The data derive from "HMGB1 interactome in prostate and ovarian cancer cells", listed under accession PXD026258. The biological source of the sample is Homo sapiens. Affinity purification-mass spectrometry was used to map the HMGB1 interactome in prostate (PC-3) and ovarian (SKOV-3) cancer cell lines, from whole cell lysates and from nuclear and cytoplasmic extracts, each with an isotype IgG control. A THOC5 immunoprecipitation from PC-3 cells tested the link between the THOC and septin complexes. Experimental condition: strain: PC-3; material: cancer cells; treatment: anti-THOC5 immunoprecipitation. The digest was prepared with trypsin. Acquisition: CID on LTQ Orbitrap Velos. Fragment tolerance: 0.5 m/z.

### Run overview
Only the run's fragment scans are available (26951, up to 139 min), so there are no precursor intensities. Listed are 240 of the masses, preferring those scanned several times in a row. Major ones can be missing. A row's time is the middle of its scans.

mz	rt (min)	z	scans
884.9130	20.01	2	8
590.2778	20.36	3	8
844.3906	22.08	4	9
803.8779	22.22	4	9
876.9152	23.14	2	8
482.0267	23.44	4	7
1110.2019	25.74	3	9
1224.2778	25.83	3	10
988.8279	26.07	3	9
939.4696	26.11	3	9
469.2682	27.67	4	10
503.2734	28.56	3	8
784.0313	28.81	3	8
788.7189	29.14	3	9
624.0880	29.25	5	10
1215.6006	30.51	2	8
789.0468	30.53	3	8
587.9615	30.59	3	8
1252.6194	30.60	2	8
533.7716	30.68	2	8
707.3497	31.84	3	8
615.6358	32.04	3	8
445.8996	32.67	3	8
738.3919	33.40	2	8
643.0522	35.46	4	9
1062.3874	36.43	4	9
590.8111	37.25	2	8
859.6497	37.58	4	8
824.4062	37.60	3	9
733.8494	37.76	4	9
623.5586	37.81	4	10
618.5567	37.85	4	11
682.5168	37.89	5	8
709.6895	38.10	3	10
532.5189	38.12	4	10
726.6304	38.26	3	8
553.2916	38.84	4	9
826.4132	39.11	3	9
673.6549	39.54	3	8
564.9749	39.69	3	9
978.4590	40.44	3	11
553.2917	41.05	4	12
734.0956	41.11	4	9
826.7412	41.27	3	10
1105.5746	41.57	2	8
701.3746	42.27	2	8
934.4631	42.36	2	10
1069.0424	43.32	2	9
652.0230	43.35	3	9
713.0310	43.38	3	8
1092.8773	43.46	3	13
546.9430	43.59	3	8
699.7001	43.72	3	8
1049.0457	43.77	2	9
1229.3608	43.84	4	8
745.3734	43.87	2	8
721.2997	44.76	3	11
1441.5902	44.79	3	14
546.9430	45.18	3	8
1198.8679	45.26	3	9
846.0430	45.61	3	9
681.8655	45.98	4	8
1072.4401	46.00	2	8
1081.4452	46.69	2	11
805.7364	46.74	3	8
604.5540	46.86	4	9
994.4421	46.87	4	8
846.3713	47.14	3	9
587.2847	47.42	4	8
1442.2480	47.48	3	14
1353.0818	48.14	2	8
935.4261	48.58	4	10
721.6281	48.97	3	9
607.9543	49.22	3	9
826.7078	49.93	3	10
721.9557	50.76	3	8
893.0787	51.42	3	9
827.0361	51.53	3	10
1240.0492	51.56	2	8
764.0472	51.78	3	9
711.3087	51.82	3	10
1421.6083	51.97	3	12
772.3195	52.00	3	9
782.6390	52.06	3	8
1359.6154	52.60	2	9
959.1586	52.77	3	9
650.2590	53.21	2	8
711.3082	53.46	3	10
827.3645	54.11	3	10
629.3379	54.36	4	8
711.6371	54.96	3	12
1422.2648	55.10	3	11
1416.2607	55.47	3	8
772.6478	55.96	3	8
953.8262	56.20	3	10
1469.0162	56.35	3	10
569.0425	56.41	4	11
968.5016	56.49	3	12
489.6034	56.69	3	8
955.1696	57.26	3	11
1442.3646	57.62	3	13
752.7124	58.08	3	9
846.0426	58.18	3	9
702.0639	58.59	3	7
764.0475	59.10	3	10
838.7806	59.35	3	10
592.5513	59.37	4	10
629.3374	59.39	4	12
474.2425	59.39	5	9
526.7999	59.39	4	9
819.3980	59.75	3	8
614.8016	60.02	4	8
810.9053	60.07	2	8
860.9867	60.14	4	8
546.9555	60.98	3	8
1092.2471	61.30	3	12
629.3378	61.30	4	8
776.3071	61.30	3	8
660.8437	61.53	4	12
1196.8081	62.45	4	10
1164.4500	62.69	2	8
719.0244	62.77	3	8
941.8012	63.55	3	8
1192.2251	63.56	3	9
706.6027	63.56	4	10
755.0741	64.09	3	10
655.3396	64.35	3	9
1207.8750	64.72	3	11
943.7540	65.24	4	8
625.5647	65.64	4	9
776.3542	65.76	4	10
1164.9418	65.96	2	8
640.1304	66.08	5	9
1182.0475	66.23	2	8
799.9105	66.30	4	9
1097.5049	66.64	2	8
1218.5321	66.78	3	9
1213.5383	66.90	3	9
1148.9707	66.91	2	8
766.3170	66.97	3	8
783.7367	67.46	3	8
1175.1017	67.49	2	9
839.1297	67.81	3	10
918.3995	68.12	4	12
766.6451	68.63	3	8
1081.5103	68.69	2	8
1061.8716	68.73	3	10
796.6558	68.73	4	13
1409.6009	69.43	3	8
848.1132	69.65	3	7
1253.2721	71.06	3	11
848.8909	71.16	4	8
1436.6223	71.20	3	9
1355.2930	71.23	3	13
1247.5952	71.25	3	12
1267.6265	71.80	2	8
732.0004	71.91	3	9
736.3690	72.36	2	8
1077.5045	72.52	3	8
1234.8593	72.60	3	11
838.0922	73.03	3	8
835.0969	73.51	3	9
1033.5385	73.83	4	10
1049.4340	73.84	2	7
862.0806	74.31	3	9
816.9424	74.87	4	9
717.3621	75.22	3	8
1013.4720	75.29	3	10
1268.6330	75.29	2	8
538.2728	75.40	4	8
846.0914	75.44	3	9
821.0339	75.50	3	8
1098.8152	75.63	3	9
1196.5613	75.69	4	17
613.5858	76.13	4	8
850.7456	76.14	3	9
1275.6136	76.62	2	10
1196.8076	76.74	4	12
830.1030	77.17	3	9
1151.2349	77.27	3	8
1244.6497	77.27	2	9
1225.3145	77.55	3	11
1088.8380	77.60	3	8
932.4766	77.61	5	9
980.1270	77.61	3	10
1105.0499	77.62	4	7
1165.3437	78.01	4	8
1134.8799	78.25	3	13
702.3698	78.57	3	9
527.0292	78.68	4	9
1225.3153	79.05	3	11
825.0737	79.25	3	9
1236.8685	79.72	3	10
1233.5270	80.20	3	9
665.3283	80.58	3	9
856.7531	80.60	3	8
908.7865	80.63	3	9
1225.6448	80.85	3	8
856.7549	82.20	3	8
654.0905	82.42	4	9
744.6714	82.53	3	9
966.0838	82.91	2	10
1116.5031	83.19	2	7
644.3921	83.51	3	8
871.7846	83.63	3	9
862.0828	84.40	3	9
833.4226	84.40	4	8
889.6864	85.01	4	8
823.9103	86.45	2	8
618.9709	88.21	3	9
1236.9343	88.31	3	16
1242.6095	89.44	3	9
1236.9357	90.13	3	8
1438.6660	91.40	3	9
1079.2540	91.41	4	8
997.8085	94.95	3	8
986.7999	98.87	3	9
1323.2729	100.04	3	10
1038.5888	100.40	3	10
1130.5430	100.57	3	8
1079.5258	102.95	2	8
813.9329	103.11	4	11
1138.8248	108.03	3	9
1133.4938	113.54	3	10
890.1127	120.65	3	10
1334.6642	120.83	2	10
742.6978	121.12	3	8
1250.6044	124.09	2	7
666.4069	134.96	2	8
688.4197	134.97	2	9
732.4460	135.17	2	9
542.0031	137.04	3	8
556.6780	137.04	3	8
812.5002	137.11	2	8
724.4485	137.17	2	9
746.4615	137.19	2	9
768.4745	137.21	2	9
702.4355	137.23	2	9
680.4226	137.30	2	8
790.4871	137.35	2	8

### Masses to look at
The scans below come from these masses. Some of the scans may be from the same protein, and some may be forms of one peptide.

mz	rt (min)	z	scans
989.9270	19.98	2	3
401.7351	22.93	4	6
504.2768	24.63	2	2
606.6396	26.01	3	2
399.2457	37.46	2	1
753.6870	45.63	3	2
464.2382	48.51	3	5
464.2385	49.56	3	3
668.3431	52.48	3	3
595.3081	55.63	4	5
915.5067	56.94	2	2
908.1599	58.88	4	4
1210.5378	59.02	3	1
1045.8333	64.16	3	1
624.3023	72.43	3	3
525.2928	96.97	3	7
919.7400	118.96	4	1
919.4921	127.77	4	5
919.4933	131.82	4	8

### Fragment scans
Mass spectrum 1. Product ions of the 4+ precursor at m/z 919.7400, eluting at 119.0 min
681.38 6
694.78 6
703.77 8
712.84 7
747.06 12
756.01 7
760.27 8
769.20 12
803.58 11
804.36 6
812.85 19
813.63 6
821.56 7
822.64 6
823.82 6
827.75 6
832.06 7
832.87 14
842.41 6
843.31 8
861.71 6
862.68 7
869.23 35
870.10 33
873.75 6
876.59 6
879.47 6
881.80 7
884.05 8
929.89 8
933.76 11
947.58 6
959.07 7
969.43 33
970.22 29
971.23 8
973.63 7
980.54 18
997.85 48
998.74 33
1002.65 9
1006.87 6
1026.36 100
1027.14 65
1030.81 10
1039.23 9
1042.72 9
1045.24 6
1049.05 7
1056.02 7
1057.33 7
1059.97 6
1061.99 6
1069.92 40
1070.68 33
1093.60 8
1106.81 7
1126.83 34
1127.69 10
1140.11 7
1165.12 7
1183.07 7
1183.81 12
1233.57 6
Ions assigned: no ion series assigned
Putative peptide: no peptide assigned

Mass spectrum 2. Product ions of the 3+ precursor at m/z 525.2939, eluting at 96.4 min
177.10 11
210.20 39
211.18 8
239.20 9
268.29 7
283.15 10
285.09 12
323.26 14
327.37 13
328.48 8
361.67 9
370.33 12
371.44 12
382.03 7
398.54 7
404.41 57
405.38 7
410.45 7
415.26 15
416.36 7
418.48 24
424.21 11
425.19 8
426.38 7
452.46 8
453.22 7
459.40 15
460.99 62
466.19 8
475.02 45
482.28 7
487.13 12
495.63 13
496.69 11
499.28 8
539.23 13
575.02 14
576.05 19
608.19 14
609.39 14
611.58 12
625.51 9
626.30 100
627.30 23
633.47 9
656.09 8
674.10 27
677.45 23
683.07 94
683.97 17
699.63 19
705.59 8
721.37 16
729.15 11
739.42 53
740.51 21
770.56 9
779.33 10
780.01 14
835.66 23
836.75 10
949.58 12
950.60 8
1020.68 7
Ions assigned:
* 626.30 = y(5)
* 739.42 = y(6)
* 475.02 = b(8)(2+)
* 627.30 = y(5) 13C
* 740.51 = y(6) 13C
* 285.09 = y(7)(3+)
* 370.33 = y(6)(2+)
Putative peptide: RFAYPSLLASHRR, tentative, 60%; or anything else, tentative, 40%

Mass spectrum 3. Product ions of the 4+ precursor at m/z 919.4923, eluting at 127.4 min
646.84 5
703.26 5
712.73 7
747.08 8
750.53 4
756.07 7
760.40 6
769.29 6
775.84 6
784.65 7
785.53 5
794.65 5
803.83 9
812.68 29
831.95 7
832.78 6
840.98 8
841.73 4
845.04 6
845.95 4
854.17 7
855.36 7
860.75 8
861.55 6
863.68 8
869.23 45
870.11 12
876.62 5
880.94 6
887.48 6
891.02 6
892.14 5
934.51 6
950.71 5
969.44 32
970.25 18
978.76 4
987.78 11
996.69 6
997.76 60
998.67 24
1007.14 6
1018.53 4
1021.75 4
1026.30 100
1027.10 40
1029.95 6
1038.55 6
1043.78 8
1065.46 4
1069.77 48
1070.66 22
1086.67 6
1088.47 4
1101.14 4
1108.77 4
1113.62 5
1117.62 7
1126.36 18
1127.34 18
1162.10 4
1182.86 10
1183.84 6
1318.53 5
Ions assigned:
* 997.76 = y(19)(2+)
* 1069.77 = b(20)(2+)
* 1126.36 = b(21)(2+)
* 1182.86 = b(22)(2+)
Putative peptide: KDNTGYDLKQLFIGSEGTLGIITTVSILCPPKPR, good, 85%; or anything else, speculative, 15%

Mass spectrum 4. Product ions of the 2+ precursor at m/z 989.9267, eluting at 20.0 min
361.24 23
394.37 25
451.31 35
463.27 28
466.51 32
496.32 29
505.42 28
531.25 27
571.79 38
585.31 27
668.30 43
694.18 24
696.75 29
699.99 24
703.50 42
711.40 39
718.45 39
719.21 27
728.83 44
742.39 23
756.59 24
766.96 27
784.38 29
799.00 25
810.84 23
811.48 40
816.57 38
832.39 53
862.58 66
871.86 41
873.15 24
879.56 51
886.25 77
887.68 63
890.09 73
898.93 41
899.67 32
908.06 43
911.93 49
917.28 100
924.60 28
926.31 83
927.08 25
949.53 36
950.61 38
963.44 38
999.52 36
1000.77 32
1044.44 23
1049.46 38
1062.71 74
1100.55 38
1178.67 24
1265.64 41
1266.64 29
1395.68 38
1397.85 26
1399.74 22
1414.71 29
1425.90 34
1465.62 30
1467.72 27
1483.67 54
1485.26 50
Ions assigned:
* 1062.71 = y(10)
* 862.58 = y(8)
* 718.45 = y(6)
* 1395.68 = y(13)
* 949.53 = y(9)
* 496.32 = b(5)
* 1397.85 = b(14)
* 810.84 = y(15)(2+)
Putative peptide: LSSAHSMSDLSGSHMSSEK with an M+1 precursor, tentative, 55%; or anything else, tentative, 45%

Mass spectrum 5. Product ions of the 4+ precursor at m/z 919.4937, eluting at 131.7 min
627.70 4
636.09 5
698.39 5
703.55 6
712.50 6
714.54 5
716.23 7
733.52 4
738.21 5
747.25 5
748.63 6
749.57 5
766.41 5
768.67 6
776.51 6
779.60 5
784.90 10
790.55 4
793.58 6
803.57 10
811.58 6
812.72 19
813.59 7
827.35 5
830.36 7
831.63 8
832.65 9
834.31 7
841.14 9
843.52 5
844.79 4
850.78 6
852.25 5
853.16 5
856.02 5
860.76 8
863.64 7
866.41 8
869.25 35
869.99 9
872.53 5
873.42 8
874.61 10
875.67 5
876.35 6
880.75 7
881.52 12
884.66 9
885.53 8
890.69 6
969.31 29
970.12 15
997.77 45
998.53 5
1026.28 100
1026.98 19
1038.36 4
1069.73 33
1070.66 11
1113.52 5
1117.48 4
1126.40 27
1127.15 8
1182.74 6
Ions assigned:
* 997.77 = y(19)(2+)
* 1069.73 = b(20)(2+)
* 1126.40 = b(21)(2+) or y(22)(2+)
* 841.14 = b(15)(2+)
Putative peptide: KDNTGYDLKQLFIGSEGTLGIITTVSILCPPKPR, tentative, 60%; or anything else, tentative, 40%

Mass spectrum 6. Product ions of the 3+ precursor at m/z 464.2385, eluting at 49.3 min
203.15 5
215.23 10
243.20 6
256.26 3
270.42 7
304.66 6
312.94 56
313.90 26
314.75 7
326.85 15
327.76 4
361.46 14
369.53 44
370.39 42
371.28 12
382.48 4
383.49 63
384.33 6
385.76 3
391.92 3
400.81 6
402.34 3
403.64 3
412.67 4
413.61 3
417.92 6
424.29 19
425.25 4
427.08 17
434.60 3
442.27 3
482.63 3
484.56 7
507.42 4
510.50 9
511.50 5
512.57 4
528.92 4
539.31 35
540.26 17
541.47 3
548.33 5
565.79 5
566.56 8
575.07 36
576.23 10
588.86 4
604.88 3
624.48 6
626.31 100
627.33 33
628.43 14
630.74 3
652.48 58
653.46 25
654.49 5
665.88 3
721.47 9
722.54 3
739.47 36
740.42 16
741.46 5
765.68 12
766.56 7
Ions assigned:
* 652.48 = y(5) or b(6)
* 739.47 = y(6) or b(7)
* 575.07 = y(10)(2+)
* 326.85 = b(6)(2+) or y(5)(2+)
* 361.46 = b(7)-H2O(2+) or y(6)-H2O(2+)
* 215.23 = a(2)
* 721.47 = b(7)-H2O or y(6)-H2O
* 243.20 = b(2)
* 442.27 = y(8)(2+)
Putative peptide: ELKHSGSWPGHR, tentative, 55%; or anything else, tentative, 45%

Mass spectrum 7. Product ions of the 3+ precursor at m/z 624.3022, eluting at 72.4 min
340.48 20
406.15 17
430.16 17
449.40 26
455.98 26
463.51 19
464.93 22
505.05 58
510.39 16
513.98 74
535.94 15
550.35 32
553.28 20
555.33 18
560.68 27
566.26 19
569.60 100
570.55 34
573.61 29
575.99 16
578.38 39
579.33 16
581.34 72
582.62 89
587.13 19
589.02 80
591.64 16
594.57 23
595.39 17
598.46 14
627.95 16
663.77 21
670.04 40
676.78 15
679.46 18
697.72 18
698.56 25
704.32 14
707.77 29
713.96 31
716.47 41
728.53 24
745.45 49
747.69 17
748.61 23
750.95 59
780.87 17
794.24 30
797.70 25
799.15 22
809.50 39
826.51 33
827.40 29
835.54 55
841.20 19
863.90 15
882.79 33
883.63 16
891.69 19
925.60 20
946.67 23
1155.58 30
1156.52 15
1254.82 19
Ions assigned:
* 513.98 = y(8)(2+)
* 505.05 = b(9)(2+)
* 716.47 = y(6)
* 578.38 = y(9)(2+) or b(10)(2+)
* 1155.58 = b(10) or y(9)
* 698.56 = y(6)-H2O or b(7)-H2O
* 748.61 = b(13)(2+)
Putative peptide: [-17.0265]-QTIAGDFEYFLNLNSR, good, 90%

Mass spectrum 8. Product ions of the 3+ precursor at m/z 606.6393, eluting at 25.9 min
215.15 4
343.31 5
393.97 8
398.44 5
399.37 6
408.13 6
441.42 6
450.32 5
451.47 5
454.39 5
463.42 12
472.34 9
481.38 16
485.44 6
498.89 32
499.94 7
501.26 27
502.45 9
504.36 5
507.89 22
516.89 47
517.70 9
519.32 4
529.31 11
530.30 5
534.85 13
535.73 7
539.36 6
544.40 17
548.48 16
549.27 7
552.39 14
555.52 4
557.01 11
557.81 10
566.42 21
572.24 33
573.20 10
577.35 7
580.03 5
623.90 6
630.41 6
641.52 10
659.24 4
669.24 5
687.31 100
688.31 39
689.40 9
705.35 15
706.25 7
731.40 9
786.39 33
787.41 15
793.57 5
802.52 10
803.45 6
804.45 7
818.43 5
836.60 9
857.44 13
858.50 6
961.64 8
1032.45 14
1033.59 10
Ions assigned: no ion series assigned
Putative peptide: unassigned

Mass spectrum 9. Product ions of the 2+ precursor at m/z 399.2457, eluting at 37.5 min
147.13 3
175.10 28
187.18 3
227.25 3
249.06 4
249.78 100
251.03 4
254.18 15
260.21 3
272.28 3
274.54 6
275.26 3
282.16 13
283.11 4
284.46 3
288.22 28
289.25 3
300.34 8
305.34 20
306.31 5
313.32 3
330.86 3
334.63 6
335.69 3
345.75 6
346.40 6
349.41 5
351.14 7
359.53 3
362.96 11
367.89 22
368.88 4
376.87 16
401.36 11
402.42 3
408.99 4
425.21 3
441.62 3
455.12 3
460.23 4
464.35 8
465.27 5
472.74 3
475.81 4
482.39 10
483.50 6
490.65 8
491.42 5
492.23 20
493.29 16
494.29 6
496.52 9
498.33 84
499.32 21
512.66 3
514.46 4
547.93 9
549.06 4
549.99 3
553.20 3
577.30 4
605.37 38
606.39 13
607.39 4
Ions assigned:
* 249.78 = y(4)(2+)
* 498.33 = y(4)
* 605.37 = b(6)-H2O
* 175.10 = y(1)
* 288.22 = y(2)
* 499.32 = y(4) 13C
* 492.23 = b(5)-H2O
* 282.16 = b(3)-H2O
* 606.39 = b(6)-H2O 13C
* 187.18 = b(2)
Putative peptide: EGLLPLR, tentative, 60%; or anything else, tentative, 40%

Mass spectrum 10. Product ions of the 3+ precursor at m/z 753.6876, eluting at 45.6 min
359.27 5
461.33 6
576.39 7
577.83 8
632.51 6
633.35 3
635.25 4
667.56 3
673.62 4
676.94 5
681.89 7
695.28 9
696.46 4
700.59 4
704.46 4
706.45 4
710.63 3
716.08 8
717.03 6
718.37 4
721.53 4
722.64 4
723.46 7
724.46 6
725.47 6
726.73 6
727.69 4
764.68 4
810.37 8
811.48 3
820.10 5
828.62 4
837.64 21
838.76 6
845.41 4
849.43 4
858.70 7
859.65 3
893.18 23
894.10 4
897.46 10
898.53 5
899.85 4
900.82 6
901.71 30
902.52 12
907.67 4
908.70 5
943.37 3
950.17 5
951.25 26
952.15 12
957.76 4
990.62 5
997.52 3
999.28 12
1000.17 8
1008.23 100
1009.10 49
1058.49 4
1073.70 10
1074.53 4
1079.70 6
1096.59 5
Ions assigned:
* 1008.23 = y(17)(2+)
* 901.71 = y(15)(2+)
* 951.25 = y(16)(2+)
* 837.64 = y(14)(2+)
* 999.28 = y(17)-H2O(2+)
* 1073.70 = y(18)(2+)
* 897.46 = y(8)
* 577.83 = y(10)(2+)
* 810.37 = y(7)
* 681.89 = b(11)(2+)
* 723.46 = y(6)
* 576.39 = y(5)
* 461.33 = y(4)
* 898.53 = y(8) 13C
* 990.62 = b(8)
* 359.27 = b(3)
* 811.48 = y(7) 13C
Putative peptide: LMNVQFQEDKESSFDVSQK, firm, 99%

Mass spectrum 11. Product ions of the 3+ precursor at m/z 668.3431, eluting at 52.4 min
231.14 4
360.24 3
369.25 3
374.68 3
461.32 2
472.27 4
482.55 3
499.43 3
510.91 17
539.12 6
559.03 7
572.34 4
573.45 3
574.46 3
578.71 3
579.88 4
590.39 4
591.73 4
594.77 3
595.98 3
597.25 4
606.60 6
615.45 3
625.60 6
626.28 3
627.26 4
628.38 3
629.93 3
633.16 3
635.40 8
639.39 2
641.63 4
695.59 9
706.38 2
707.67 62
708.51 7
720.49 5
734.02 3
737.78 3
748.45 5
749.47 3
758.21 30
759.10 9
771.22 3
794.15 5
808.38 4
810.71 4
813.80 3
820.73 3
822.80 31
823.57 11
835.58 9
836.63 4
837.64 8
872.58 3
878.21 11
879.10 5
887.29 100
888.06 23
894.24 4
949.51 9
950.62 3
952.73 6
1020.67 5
Ions assigned:
* 887.29 = y(15)(2+) or b(8)
* 707.67 = y(12)(2+)
* 822.80 = y(14)(2+) or b(14)(2+)
* 758.21 = y(13)(2+) or b(13)(2+)
* 878.21 = y(15)-H2O(2+)
* 748.45 = y(6)
* 590.39 = b(5)
* 231.14 = b(2)
* 360.24 = b(3)
* 615.45 = y(10)(2+)
Putative peptide: VMEETPSILRVPYEPSR, firm, 99%

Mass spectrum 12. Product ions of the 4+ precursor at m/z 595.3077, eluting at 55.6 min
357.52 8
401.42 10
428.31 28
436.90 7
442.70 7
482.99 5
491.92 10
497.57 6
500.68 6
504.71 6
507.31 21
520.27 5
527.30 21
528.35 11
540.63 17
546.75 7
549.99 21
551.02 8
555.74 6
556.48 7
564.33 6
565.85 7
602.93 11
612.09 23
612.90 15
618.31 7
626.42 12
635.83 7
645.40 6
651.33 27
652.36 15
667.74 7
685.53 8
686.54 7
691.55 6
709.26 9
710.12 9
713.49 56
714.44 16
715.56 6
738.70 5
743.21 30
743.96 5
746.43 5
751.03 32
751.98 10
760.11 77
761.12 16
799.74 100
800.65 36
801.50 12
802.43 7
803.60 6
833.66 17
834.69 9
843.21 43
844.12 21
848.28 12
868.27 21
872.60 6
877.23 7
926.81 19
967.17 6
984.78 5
Ions assigned: no ion series assigned
Putative peptide: unassigned

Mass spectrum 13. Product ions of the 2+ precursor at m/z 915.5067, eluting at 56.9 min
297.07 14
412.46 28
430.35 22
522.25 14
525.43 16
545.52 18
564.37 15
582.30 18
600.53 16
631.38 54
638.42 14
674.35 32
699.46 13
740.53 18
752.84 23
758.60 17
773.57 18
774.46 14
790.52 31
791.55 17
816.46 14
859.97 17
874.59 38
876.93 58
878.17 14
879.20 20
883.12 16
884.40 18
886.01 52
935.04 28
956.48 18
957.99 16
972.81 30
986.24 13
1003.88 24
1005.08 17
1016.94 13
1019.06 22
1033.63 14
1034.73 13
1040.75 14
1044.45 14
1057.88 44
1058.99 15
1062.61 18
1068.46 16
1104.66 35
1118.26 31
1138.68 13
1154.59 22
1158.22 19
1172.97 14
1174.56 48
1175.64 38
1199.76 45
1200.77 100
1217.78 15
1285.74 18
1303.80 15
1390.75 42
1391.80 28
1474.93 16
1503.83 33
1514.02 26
Ions assigned:
* 1175.64 = y(10)
* 1503.83 = y(13)
* 545.52 = y(5)
* 1285.74 = b(11)
* 816.46 = y(7)
* 638.42 = b(6)-NH3
Putative peptide: NIVVKTVEMRDGEVIK, speculative, 35%; or anything else, fair, 65%

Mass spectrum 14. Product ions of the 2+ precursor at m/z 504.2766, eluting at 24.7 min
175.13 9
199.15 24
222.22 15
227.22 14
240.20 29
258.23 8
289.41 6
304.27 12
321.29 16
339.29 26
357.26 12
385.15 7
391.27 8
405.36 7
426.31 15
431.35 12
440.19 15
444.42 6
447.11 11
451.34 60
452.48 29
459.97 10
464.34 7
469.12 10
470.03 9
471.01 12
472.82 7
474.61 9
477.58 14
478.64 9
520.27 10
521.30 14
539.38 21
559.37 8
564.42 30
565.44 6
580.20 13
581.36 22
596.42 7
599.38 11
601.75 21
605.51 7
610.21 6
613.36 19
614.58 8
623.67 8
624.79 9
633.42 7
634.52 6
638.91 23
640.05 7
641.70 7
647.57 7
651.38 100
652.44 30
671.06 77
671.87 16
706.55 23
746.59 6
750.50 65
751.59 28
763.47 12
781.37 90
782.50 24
Ions assigned:
* 651.38 = y(5)
* 750.50 = y(6)
* 451.34 = y(3)
* 564.42 = y(4)
* 652.44 = y(5) 13C
* 240.20 = b(2)-H2O
* 751.59 = y(6) 13C
* 339.29 = b(3)-H2O
* 539.38 = b(5)-H2O
* 426.31 = b(4)-H2O
* 304.27 = y(2)
* 357.26 = b(3)
* 175.13 = y(1)
* 258.23 = b(2)
* 633.42 = y(5)-H2O
* 565.44 = y(4) 13C
* 444.42 = b(4)
Putative peptide: EKVSLFER, firm, 99%

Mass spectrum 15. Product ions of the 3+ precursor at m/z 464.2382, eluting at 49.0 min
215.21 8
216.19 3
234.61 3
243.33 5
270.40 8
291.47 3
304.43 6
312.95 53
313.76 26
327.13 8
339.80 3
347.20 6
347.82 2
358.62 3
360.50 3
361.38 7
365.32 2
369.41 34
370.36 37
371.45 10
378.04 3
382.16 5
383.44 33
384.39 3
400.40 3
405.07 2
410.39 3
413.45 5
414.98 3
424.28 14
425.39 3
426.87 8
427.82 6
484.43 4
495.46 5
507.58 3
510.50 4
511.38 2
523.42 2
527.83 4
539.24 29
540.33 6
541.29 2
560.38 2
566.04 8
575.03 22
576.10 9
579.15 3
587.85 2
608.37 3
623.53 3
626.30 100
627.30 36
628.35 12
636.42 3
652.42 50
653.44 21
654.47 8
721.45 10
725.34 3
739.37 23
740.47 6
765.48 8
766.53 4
Ions assigned:
* 652.42 = y(5) or b(6)
* 370.36 = y(6)(2+) or b(7)(2+)
* 369.41 = y(3)
* 739.37 = y(6) or b(7)
* 575.03 = y(10)(2+)
* 721.45 = b(7)-H2O or y(6)-H2O
* 215.21 = a(2)
* 243.33 = b(2)
Putative peptide: ELKHSGSWPGHR, tentative, 60%; or anything else, tentative, 40%

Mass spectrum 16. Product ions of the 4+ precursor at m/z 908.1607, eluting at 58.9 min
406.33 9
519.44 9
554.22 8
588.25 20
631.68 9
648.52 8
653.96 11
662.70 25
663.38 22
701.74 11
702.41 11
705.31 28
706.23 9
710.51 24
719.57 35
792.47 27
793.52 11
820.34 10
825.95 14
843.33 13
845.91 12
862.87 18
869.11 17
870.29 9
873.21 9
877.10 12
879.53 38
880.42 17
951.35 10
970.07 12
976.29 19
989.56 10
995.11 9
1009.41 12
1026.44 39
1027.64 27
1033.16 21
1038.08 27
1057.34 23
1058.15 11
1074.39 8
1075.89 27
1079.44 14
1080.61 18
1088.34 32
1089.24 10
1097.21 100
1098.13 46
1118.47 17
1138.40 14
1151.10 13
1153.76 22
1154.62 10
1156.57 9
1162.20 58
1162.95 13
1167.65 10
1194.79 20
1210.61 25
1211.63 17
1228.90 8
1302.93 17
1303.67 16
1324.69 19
Ions assigned:
* 1097.21 = y(20)(2+)
* 1162.20 = b(33)(3+)
* 1026.44 = y(9)
* 879.53 = y(8)
* 719.57 = b(14)(2+)
* 792.47 = y(7)
* 663.38 = b(6)
* 1153.76 = y(21)(2+)
* 1194.79 = b(23)(2+)
* 1324.69 = b(13)
* 880.42 = y(8) 13C
* 1302.93 = b(25)(2+)
* 793.52 = y(7) 13C
* 406.33 = y(3)
* 519.44 = y(4)
* 648.52 = y(5)
Putative peptide: KNDGTFSDTSSAIIPSTHMPDANSEFSSGEIQMK, firm, 99%

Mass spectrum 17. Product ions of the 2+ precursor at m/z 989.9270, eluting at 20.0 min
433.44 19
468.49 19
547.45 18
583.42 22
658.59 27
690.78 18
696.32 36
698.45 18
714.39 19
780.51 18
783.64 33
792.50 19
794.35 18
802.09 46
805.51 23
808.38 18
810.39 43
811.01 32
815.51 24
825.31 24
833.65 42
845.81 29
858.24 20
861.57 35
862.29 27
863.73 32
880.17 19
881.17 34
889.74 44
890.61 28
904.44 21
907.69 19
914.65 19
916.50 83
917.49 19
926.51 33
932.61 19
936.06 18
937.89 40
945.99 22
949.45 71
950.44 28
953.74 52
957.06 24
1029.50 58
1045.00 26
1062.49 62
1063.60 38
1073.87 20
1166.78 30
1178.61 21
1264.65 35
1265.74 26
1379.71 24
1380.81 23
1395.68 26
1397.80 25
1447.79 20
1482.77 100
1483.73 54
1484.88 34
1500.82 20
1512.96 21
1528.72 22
Ions assigned:
* 1482.77 = y(14)
* 916.50 = b(9)
* 949.45 = y(9)
* 1062.49 = y(10)
* 1029.50 = b(10)
* 1483.73 = y(14) 13C
* 889.74 = y(17)(2+)
* 810.39 = y(15)(2+)
* 1063.60 = y(10) 13C
* 696.32 = b(7)-H2O
* 1264.65 = y(12)
* 950.44 = y(9) 13C
* 862.29 = y(8)
* 1395.68 = y(13)
* 1265.74 = y(12) 13C
* 1397.80 = b(14)
* 1379.71 = b(14)-H2O
* 1380.81 = b(14)-H2O 13C
* 805.51 = y(7)
* 1528.72 = b(15)
* 583.42 = b(6)
* 917.49 = b(9) 13C
* 714.39 = b(7)
* 808.38 = b(16)(2+)
* 698.45 = y(13)(2+)
Putative peptide: LSSAHSMSDLSGSHMSSEK with an M+1 precursor, good, 90%

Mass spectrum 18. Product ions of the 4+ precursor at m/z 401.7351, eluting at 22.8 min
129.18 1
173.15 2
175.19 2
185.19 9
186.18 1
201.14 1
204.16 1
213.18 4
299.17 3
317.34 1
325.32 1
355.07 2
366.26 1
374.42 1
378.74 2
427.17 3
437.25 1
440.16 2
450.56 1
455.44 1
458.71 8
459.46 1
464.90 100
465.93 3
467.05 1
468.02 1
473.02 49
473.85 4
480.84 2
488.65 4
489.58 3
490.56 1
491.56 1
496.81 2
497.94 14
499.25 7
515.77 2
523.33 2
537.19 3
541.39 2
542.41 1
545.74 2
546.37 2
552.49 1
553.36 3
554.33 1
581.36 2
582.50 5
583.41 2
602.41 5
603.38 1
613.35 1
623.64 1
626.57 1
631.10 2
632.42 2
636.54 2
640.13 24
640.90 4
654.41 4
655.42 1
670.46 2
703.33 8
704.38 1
Ions assigned:
* 473.02 = y(8)(2+)
* 602.41 = b(6)
* 603.38 = b(6) 13C
Putative peptide: KVSSLSGKTEEVVLK, tentative, 40%; or anything else, tentative, 60%

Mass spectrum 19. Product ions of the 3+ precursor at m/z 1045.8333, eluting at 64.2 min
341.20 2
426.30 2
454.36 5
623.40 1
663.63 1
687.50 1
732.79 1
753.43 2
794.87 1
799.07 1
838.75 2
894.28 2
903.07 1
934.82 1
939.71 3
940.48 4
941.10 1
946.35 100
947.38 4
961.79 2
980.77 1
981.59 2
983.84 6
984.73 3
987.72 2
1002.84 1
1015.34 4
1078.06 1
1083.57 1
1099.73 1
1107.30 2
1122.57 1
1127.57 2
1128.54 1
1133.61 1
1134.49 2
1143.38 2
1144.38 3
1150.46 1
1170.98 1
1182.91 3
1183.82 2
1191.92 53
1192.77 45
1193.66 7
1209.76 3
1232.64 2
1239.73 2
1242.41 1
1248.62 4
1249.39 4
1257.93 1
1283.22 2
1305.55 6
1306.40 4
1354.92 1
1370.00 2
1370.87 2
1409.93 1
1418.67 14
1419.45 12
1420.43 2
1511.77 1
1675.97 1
Ions assigned:
* 946.35 = y(25)(3+)
* 1191.92 = y(21)(2+) or b(22)(2+)
* 1418.67 = y(25)(2+)
* 1305.55 = y(23)(2+)
* 1248.62 = y(22)(2+)
Putative peptide: DAIPENLPPLTADFAEDKDVCKN[+0.9840]YQEAK, fair, 70%; or DAIPENLPPLTADFAEDKDVCKNYQ[+0.9840]EAK, speculative, 15%; or DAIPENLPPLTADFAEDKDVCKNYQEAK with an M+1 precursor, speculative, 5%
A deamidated peptide is hard to tell from a heavier isotope of the unmodified one.

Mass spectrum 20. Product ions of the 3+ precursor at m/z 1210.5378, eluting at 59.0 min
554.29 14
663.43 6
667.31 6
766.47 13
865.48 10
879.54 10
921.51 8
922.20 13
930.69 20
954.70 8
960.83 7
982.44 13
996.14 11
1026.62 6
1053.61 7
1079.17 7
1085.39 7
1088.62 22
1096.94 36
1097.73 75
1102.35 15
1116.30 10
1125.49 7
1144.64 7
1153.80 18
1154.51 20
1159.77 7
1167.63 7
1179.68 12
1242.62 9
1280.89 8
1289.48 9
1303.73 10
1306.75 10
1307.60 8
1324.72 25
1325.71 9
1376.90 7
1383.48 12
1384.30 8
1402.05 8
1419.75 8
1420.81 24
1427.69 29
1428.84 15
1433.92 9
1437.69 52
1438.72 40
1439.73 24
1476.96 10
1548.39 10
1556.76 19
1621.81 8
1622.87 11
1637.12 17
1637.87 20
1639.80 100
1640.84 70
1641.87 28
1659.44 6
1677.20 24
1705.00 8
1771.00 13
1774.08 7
The same neutral mass as scan 16, at another charge and at about the same time. Recurring here: that scan's b(6), b(13), y(8), y(9), y(20)(2+) and y(21)(2+).
Ions assigned:
* 1639.80 = y(15)
* 1640.84 = y(15) 13C
* 1437.69 = b(14)
* 1438.72 = b(14) 13C
* 1096.94 = y(20)(2+)
* 1427.69 = y(13)
* 1324.72 = b(13)
* 1677.20 = b(32)(2+)
* 1420.81 = b(14)-NH3
* 930.69 = b(18)(2+)
* 1153.80 = y(21)(2+)
* 1637.12 = y(31)(2+)
* 1428.84 = y(13) 13C
* 1102.35 = b(21)(2+)
* 1771.00 = y(16)
* 1383.48 = y(26)(2+)
* 996.14 = b(19)(2+) or y(18)-H2O(2+)
* 879.54 = y(8)
* 865.48 = b(8)
* 1306.75 = b(13)-H2O
* 1325.71 = b(13) 13C
* 1289.48 = y(24)(2+)
* 1242.62 = y(11)
* 954.70 = y(17)(2+)
* 1705.00 = b(17)-H2O
* 921.51 = b(18)-H2O(2+)
* 1144.64 = y(21)-H2O(2+)
* 1053.61 = b(10)
* 1026.62 = y(9)
* 663.43 = b(6)
Putative peptide: KNDGTFSDTSSAIIPSTHMPDANSEFSSGEIQMK, good, 90%

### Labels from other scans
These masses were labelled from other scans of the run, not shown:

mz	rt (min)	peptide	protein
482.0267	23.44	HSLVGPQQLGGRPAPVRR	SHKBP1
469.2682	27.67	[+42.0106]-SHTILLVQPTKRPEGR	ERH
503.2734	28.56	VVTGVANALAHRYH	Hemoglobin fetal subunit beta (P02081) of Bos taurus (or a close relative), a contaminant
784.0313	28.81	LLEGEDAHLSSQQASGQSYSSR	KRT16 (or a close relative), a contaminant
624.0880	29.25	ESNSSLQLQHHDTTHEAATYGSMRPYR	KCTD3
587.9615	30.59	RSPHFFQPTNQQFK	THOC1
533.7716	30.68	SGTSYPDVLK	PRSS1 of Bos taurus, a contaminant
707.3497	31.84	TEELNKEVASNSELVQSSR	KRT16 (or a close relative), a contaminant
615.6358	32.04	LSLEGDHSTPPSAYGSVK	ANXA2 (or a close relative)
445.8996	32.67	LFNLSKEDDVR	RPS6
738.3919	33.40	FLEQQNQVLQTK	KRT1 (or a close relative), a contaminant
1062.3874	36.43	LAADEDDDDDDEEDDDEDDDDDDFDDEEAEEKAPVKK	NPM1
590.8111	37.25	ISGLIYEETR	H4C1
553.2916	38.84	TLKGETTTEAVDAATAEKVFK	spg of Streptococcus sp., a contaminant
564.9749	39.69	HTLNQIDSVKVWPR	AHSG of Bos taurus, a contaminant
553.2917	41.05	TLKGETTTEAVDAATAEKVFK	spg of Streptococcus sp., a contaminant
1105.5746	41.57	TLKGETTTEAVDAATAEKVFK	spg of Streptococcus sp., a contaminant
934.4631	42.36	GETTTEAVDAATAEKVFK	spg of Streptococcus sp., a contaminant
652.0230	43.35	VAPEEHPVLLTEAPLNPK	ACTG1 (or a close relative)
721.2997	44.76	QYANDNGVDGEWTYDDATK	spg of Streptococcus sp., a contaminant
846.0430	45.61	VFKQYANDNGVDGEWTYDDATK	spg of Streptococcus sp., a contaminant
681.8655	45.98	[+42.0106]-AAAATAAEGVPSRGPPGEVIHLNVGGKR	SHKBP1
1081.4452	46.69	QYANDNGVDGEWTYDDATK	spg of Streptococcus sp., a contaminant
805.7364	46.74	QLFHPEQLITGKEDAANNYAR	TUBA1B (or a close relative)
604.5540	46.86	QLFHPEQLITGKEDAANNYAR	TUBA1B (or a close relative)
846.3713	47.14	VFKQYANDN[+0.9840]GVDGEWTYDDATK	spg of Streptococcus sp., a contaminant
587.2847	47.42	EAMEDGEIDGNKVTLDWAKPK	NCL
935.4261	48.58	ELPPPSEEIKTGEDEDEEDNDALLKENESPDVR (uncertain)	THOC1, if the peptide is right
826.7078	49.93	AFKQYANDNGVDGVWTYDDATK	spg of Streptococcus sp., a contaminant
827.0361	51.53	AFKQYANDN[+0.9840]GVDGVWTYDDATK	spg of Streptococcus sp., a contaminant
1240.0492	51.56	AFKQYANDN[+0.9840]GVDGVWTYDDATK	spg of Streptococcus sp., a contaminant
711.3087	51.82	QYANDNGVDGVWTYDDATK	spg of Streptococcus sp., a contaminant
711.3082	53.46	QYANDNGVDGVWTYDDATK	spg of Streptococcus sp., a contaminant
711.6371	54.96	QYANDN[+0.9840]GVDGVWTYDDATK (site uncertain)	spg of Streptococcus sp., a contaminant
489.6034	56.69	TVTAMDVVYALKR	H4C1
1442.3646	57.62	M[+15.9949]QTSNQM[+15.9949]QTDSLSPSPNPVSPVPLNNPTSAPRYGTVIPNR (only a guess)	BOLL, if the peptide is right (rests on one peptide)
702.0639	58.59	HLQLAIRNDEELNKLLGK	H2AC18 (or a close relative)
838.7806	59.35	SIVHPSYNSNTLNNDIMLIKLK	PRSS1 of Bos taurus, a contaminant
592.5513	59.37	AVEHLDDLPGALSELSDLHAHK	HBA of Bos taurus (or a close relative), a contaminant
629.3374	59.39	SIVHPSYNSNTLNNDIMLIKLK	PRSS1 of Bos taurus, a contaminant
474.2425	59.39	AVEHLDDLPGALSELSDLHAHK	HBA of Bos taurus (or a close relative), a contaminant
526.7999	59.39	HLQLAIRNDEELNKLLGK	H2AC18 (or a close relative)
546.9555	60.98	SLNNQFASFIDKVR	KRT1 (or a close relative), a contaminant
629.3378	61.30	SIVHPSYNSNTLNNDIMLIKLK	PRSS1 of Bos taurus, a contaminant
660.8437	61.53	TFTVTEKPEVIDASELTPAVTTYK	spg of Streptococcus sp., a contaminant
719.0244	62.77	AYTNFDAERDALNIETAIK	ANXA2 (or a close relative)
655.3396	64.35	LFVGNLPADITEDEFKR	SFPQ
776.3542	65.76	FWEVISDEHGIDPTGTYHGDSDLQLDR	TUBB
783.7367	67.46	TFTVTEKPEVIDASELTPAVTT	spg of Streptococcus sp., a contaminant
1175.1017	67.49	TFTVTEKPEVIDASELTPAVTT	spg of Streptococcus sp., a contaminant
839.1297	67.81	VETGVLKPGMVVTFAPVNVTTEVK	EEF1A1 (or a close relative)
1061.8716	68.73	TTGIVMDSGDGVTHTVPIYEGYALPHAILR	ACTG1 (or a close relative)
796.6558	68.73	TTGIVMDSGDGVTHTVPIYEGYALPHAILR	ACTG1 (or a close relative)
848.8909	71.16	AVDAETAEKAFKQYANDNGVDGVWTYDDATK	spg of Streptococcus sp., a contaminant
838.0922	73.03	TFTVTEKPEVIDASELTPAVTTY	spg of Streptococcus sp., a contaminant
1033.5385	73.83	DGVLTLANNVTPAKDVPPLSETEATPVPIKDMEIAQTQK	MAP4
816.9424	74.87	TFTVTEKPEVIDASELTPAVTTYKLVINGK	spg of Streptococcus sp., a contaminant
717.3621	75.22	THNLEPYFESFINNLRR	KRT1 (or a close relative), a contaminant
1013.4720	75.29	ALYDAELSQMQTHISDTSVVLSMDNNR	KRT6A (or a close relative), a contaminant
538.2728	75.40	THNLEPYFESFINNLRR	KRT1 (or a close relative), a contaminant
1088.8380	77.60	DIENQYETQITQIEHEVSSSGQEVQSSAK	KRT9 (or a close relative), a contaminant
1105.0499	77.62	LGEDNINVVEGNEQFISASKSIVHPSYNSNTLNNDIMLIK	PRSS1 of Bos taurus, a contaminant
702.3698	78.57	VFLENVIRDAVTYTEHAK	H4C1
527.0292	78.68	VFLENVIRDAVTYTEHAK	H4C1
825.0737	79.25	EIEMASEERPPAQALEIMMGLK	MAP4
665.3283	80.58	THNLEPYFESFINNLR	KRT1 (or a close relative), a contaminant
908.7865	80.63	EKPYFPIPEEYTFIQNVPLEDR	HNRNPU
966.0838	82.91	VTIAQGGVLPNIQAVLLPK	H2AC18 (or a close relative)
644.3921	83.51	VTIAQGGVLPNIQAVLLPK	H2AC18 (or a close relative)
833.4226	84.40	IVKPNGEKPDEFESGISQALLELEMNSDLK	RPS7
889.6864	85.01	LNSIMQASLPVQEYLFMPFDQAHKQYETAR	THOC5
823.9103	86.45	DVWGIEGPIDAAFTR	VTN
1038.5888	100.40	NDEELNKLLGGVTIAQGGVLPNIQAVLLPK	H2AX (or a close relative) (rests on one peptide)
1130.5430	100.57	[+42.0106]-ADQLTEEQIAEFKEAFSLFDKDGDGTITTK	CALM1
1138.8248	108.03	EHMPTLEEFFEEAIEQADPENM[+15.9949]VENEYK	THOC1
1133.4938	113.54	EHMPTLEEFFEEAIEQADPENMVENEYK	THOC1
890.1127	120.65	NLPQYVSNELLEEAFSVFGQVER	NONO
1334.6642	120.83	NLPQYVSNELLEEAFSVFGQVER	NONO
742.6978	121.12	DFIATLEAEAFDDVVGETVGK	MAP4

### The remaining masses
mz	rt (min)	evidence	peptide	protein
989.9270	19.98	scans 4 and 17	LSSAHSMSDLSGSHMSSEK with an M+1 precursor	RAB11FIP2
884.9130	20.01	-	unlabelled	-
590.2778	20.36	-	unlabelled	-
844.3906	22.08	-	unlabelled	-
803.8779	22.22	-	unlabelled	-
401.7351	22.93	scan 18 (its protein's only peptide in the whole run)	KVSSLSGKTEEVVLK (only a guess)	MGA, if the peptide is right (rests on one peptide)
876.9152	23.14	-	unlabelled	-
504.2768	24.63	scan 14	EKVSLFER	RAB11FIP2
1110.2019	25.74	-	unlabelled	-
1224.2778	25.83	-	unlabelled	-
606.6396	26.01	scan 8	unlabelled	-
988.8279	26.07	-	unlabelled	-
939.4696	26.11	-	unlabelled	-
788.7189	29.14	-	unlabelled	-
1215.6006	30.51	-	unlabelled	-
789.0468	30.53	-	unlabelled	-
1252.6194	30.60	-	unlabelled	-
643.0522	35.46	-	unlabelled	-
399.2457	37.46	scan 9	EGLLPLR (uncertain)	-
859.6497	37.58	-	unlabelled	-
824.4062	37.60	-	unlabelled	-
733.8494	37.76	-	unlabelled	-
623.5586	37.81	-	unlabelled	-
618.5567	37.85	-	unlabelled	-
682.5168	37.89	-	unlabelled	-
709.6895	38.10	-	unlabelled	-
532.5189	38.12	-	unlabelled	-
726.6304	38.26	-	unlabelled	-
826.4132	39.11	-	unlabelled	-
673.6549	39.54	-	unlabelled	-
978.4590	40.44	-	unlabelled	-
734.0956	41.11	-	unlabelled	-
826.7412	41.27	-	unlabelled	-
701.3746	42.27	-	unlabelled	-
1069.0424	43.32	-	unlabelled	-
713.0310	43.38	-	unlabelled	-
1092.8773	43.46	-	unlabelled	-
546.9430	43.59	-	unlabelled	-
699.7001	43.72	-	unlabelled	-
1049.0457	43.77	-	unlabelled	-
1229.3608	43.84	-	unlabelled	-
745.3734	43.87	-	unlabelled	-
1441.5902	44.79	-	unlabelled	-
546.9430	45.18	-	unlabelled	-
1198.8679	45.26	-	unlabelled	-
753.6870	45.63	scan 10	LMNVQFQEDKESSFDVSQK	HYLS1
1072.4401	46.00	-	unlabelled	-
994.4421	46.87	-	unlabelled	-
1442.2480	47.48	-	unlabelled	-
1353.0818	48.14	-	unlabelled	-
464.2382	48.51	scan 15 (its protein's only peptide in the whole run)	ELKHSGSWPGHR (uncertain)	JCAD, if the peptide is right (rests on one peptide)
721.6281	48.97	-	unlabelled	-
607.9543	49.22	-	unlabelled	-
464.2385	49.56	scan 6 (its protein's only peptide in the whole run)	ELKHSGSWPGHR (uncertain)	JCAD, if the peptide is right (rests on one peptide)
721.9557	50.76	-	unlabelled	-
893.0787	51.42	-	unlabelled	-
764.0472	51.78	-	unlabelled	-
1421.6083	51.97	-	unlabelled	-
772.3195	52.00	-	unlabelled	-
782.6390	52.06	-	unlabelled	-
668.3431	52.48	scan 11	VMEETPSILRVPYEPSR	RAB11FIP2
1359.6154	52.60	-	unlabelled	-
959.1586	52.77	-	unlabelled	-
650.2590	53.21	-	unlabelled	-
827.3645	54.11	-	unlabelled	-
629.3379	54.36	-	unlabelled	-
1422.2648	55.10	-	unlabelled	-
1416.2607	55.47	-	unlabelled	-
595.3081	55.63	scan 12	unlabelled	-
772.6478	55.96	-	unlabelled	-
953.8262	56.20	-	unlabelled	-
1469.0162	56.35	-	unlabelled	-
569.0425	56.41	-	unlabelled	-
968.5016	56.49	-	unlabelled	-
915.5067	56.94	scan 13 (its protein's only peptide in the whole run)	NIVVKTVEMRDGEVIK (only a guess)	GFAP, if the peptide is right (rests on one peptide)
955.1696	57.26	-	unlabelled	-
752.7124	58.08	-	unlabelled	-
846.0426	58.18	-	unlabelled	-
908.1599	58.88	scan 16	KNDGTFSDTSSAIIPSTHMPDANSEFSSGEIQMK	RAB11FIP2
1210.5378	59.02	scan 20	KNDGTFSDTSSAIIPSTHMPDANSEFSSGEIQMK	RAB11FIP2
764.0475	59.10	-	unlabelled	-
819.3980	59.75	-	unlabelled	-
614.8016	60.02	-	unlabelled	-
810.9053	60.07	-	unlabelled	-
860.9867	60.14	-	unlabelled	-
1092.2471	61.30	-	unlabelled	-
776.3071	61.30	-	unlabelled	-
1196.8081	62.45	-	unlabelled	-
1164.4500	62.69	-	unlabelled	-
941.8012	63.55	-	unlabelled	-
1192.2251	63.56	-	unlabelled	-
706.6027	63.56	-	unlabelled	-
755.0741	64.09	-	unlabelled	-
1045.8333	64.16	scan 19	DAIPENLPPLTADFAEDKDVCKN[+0.9840]YQEAK (uncertain)	ALB of Bos taurus, a contaminant
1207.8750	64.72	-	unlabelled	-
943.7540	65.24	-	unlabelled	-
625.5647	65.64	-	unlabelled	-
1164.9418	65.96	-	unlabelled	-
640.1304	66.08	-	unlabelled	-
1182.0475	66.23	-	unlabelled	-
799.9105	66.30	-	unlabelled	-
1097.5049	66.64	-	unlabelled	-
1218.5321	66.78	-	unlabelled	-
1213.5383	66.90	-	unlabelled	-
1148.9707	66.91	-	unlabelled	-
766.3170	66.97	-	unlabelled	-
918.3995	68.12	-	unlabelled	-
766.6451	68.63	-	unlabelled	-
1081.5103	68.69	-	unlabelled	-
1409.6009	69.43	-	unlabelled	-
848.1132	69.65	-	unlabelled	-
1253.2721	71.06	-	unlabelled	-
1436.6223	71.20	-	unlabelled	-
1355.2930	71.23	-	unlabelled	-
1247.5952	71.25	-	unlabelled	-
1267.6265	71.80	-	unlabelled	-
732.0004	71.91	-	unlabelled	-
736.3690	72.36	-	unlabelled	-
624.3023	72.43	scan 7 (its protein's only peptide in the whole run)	[-17.0265]-QTIAGDFEYFLNLNSR	CUL3 (rests on one peptide)
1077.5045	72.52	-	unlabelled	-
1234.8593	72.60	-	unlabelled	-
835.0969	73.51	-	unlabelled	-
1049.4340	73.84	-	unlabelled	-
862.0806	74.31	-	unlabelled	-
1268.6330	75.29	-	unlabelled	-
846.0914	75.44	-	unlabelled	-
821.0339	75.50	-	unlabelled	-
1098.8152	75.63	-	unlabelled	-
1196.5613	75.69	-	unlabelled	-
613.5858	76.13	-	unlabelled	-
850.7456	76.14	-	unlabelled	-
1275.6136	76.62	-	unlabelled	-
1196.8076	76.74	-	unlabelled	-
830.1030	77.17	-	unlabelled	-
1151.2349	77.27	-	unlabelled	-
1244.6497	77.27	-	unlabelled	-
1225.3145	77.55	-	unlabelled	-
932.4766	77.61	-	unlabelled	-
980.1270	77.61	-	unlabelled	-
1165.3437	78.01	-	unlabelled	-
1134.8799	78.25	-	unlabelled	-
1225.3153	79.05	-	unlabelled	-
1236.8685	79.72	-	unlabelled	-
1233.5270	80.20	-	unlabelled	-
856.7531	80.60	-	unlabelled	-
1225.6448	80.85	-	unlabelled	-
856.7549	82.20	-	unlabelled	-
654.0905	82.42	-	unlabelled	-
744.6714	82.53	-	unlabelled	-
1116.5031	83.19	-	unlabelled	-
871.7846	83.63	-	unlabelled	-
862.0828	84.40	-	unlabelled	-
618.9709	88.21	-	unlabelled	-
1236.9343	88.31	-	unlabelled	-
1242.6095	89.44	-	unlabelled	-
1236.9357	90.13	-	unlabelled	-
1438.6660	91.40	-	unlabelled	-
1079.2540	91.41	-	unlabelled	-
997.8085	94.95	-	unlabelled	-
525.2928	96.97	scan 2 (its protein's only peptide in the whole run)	RFAYPSLLASHRR (uncertain)	ZNF689, if the peptide is right (rests on one peptide)
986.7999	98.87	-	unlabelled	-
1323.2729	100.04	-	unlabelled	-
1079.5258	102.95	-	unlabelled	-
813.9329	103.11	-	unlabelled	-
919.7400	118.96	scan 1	unlabelled	-
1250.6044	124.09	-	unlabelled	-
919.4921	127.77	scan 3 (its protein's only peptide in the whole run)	KDNTGYDLKQLFIGSEGTLGIITTVSILCPPKPR	D2HGDH (rests on one peptide)
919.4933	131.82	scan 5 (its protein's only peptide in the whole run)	KDNTGYDLKQLFIGSEGTLGIITTVSILCPPKPR (uncertain)	D2HGDH, if the peptide is right (rests on one peptide)
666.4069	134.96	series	probably an ethoxylated polymer, in a series 44.026 Da apart in neutral mass	-
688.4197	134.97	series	probably an ethoxylated polymer, in a series 44.026 Da apart in neutral mass	-
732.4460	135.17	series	probably an ethoxylated polymer, in a series 44.026 Da apart in neutral mass	-
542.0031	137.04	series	probably an ethoxylated polymer, in a series 44.026 Da apart in neutral mass	-
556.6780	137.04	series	probably an ethoxylated polymer, in a series 44.026 Da apart in neutral mass	-
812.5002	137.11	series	probably an ethoxylated polymer, in a series 44.026 Da apart in neutral mass	-
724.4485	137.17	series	probably an ethoxylated polymer, in a series 44.026 Da apart in neutral mass	-
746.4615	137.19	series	probably an ethoxylated polymer, in a series 44.026 Da apart in neutral mass	-
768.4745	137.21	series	probably an ethoxylated polymer, in a series 44.026 Da apart in neutral mass	-
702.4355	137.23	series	probably an ethoxylated polymer, in a series 44.026 Da apart in neutral mass	-
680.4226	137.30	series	probably an ethoxylated polymer, in a series 44.026 Da apart in neutral mass	-
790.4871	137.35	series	probably an ethoxylated polymer, in a series 44.026 Da apart in neutral mass	-

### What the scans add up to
- Scans 11, 14, 16, 17 and 20: 4 peptides of Rab11 family-interacting protein 2 (RAB11FIP2, Q7L804). These scans cover residues 175-208, 222-240, 355-362 and 488-504 of its 512 residues. Scan 4 may belong here too.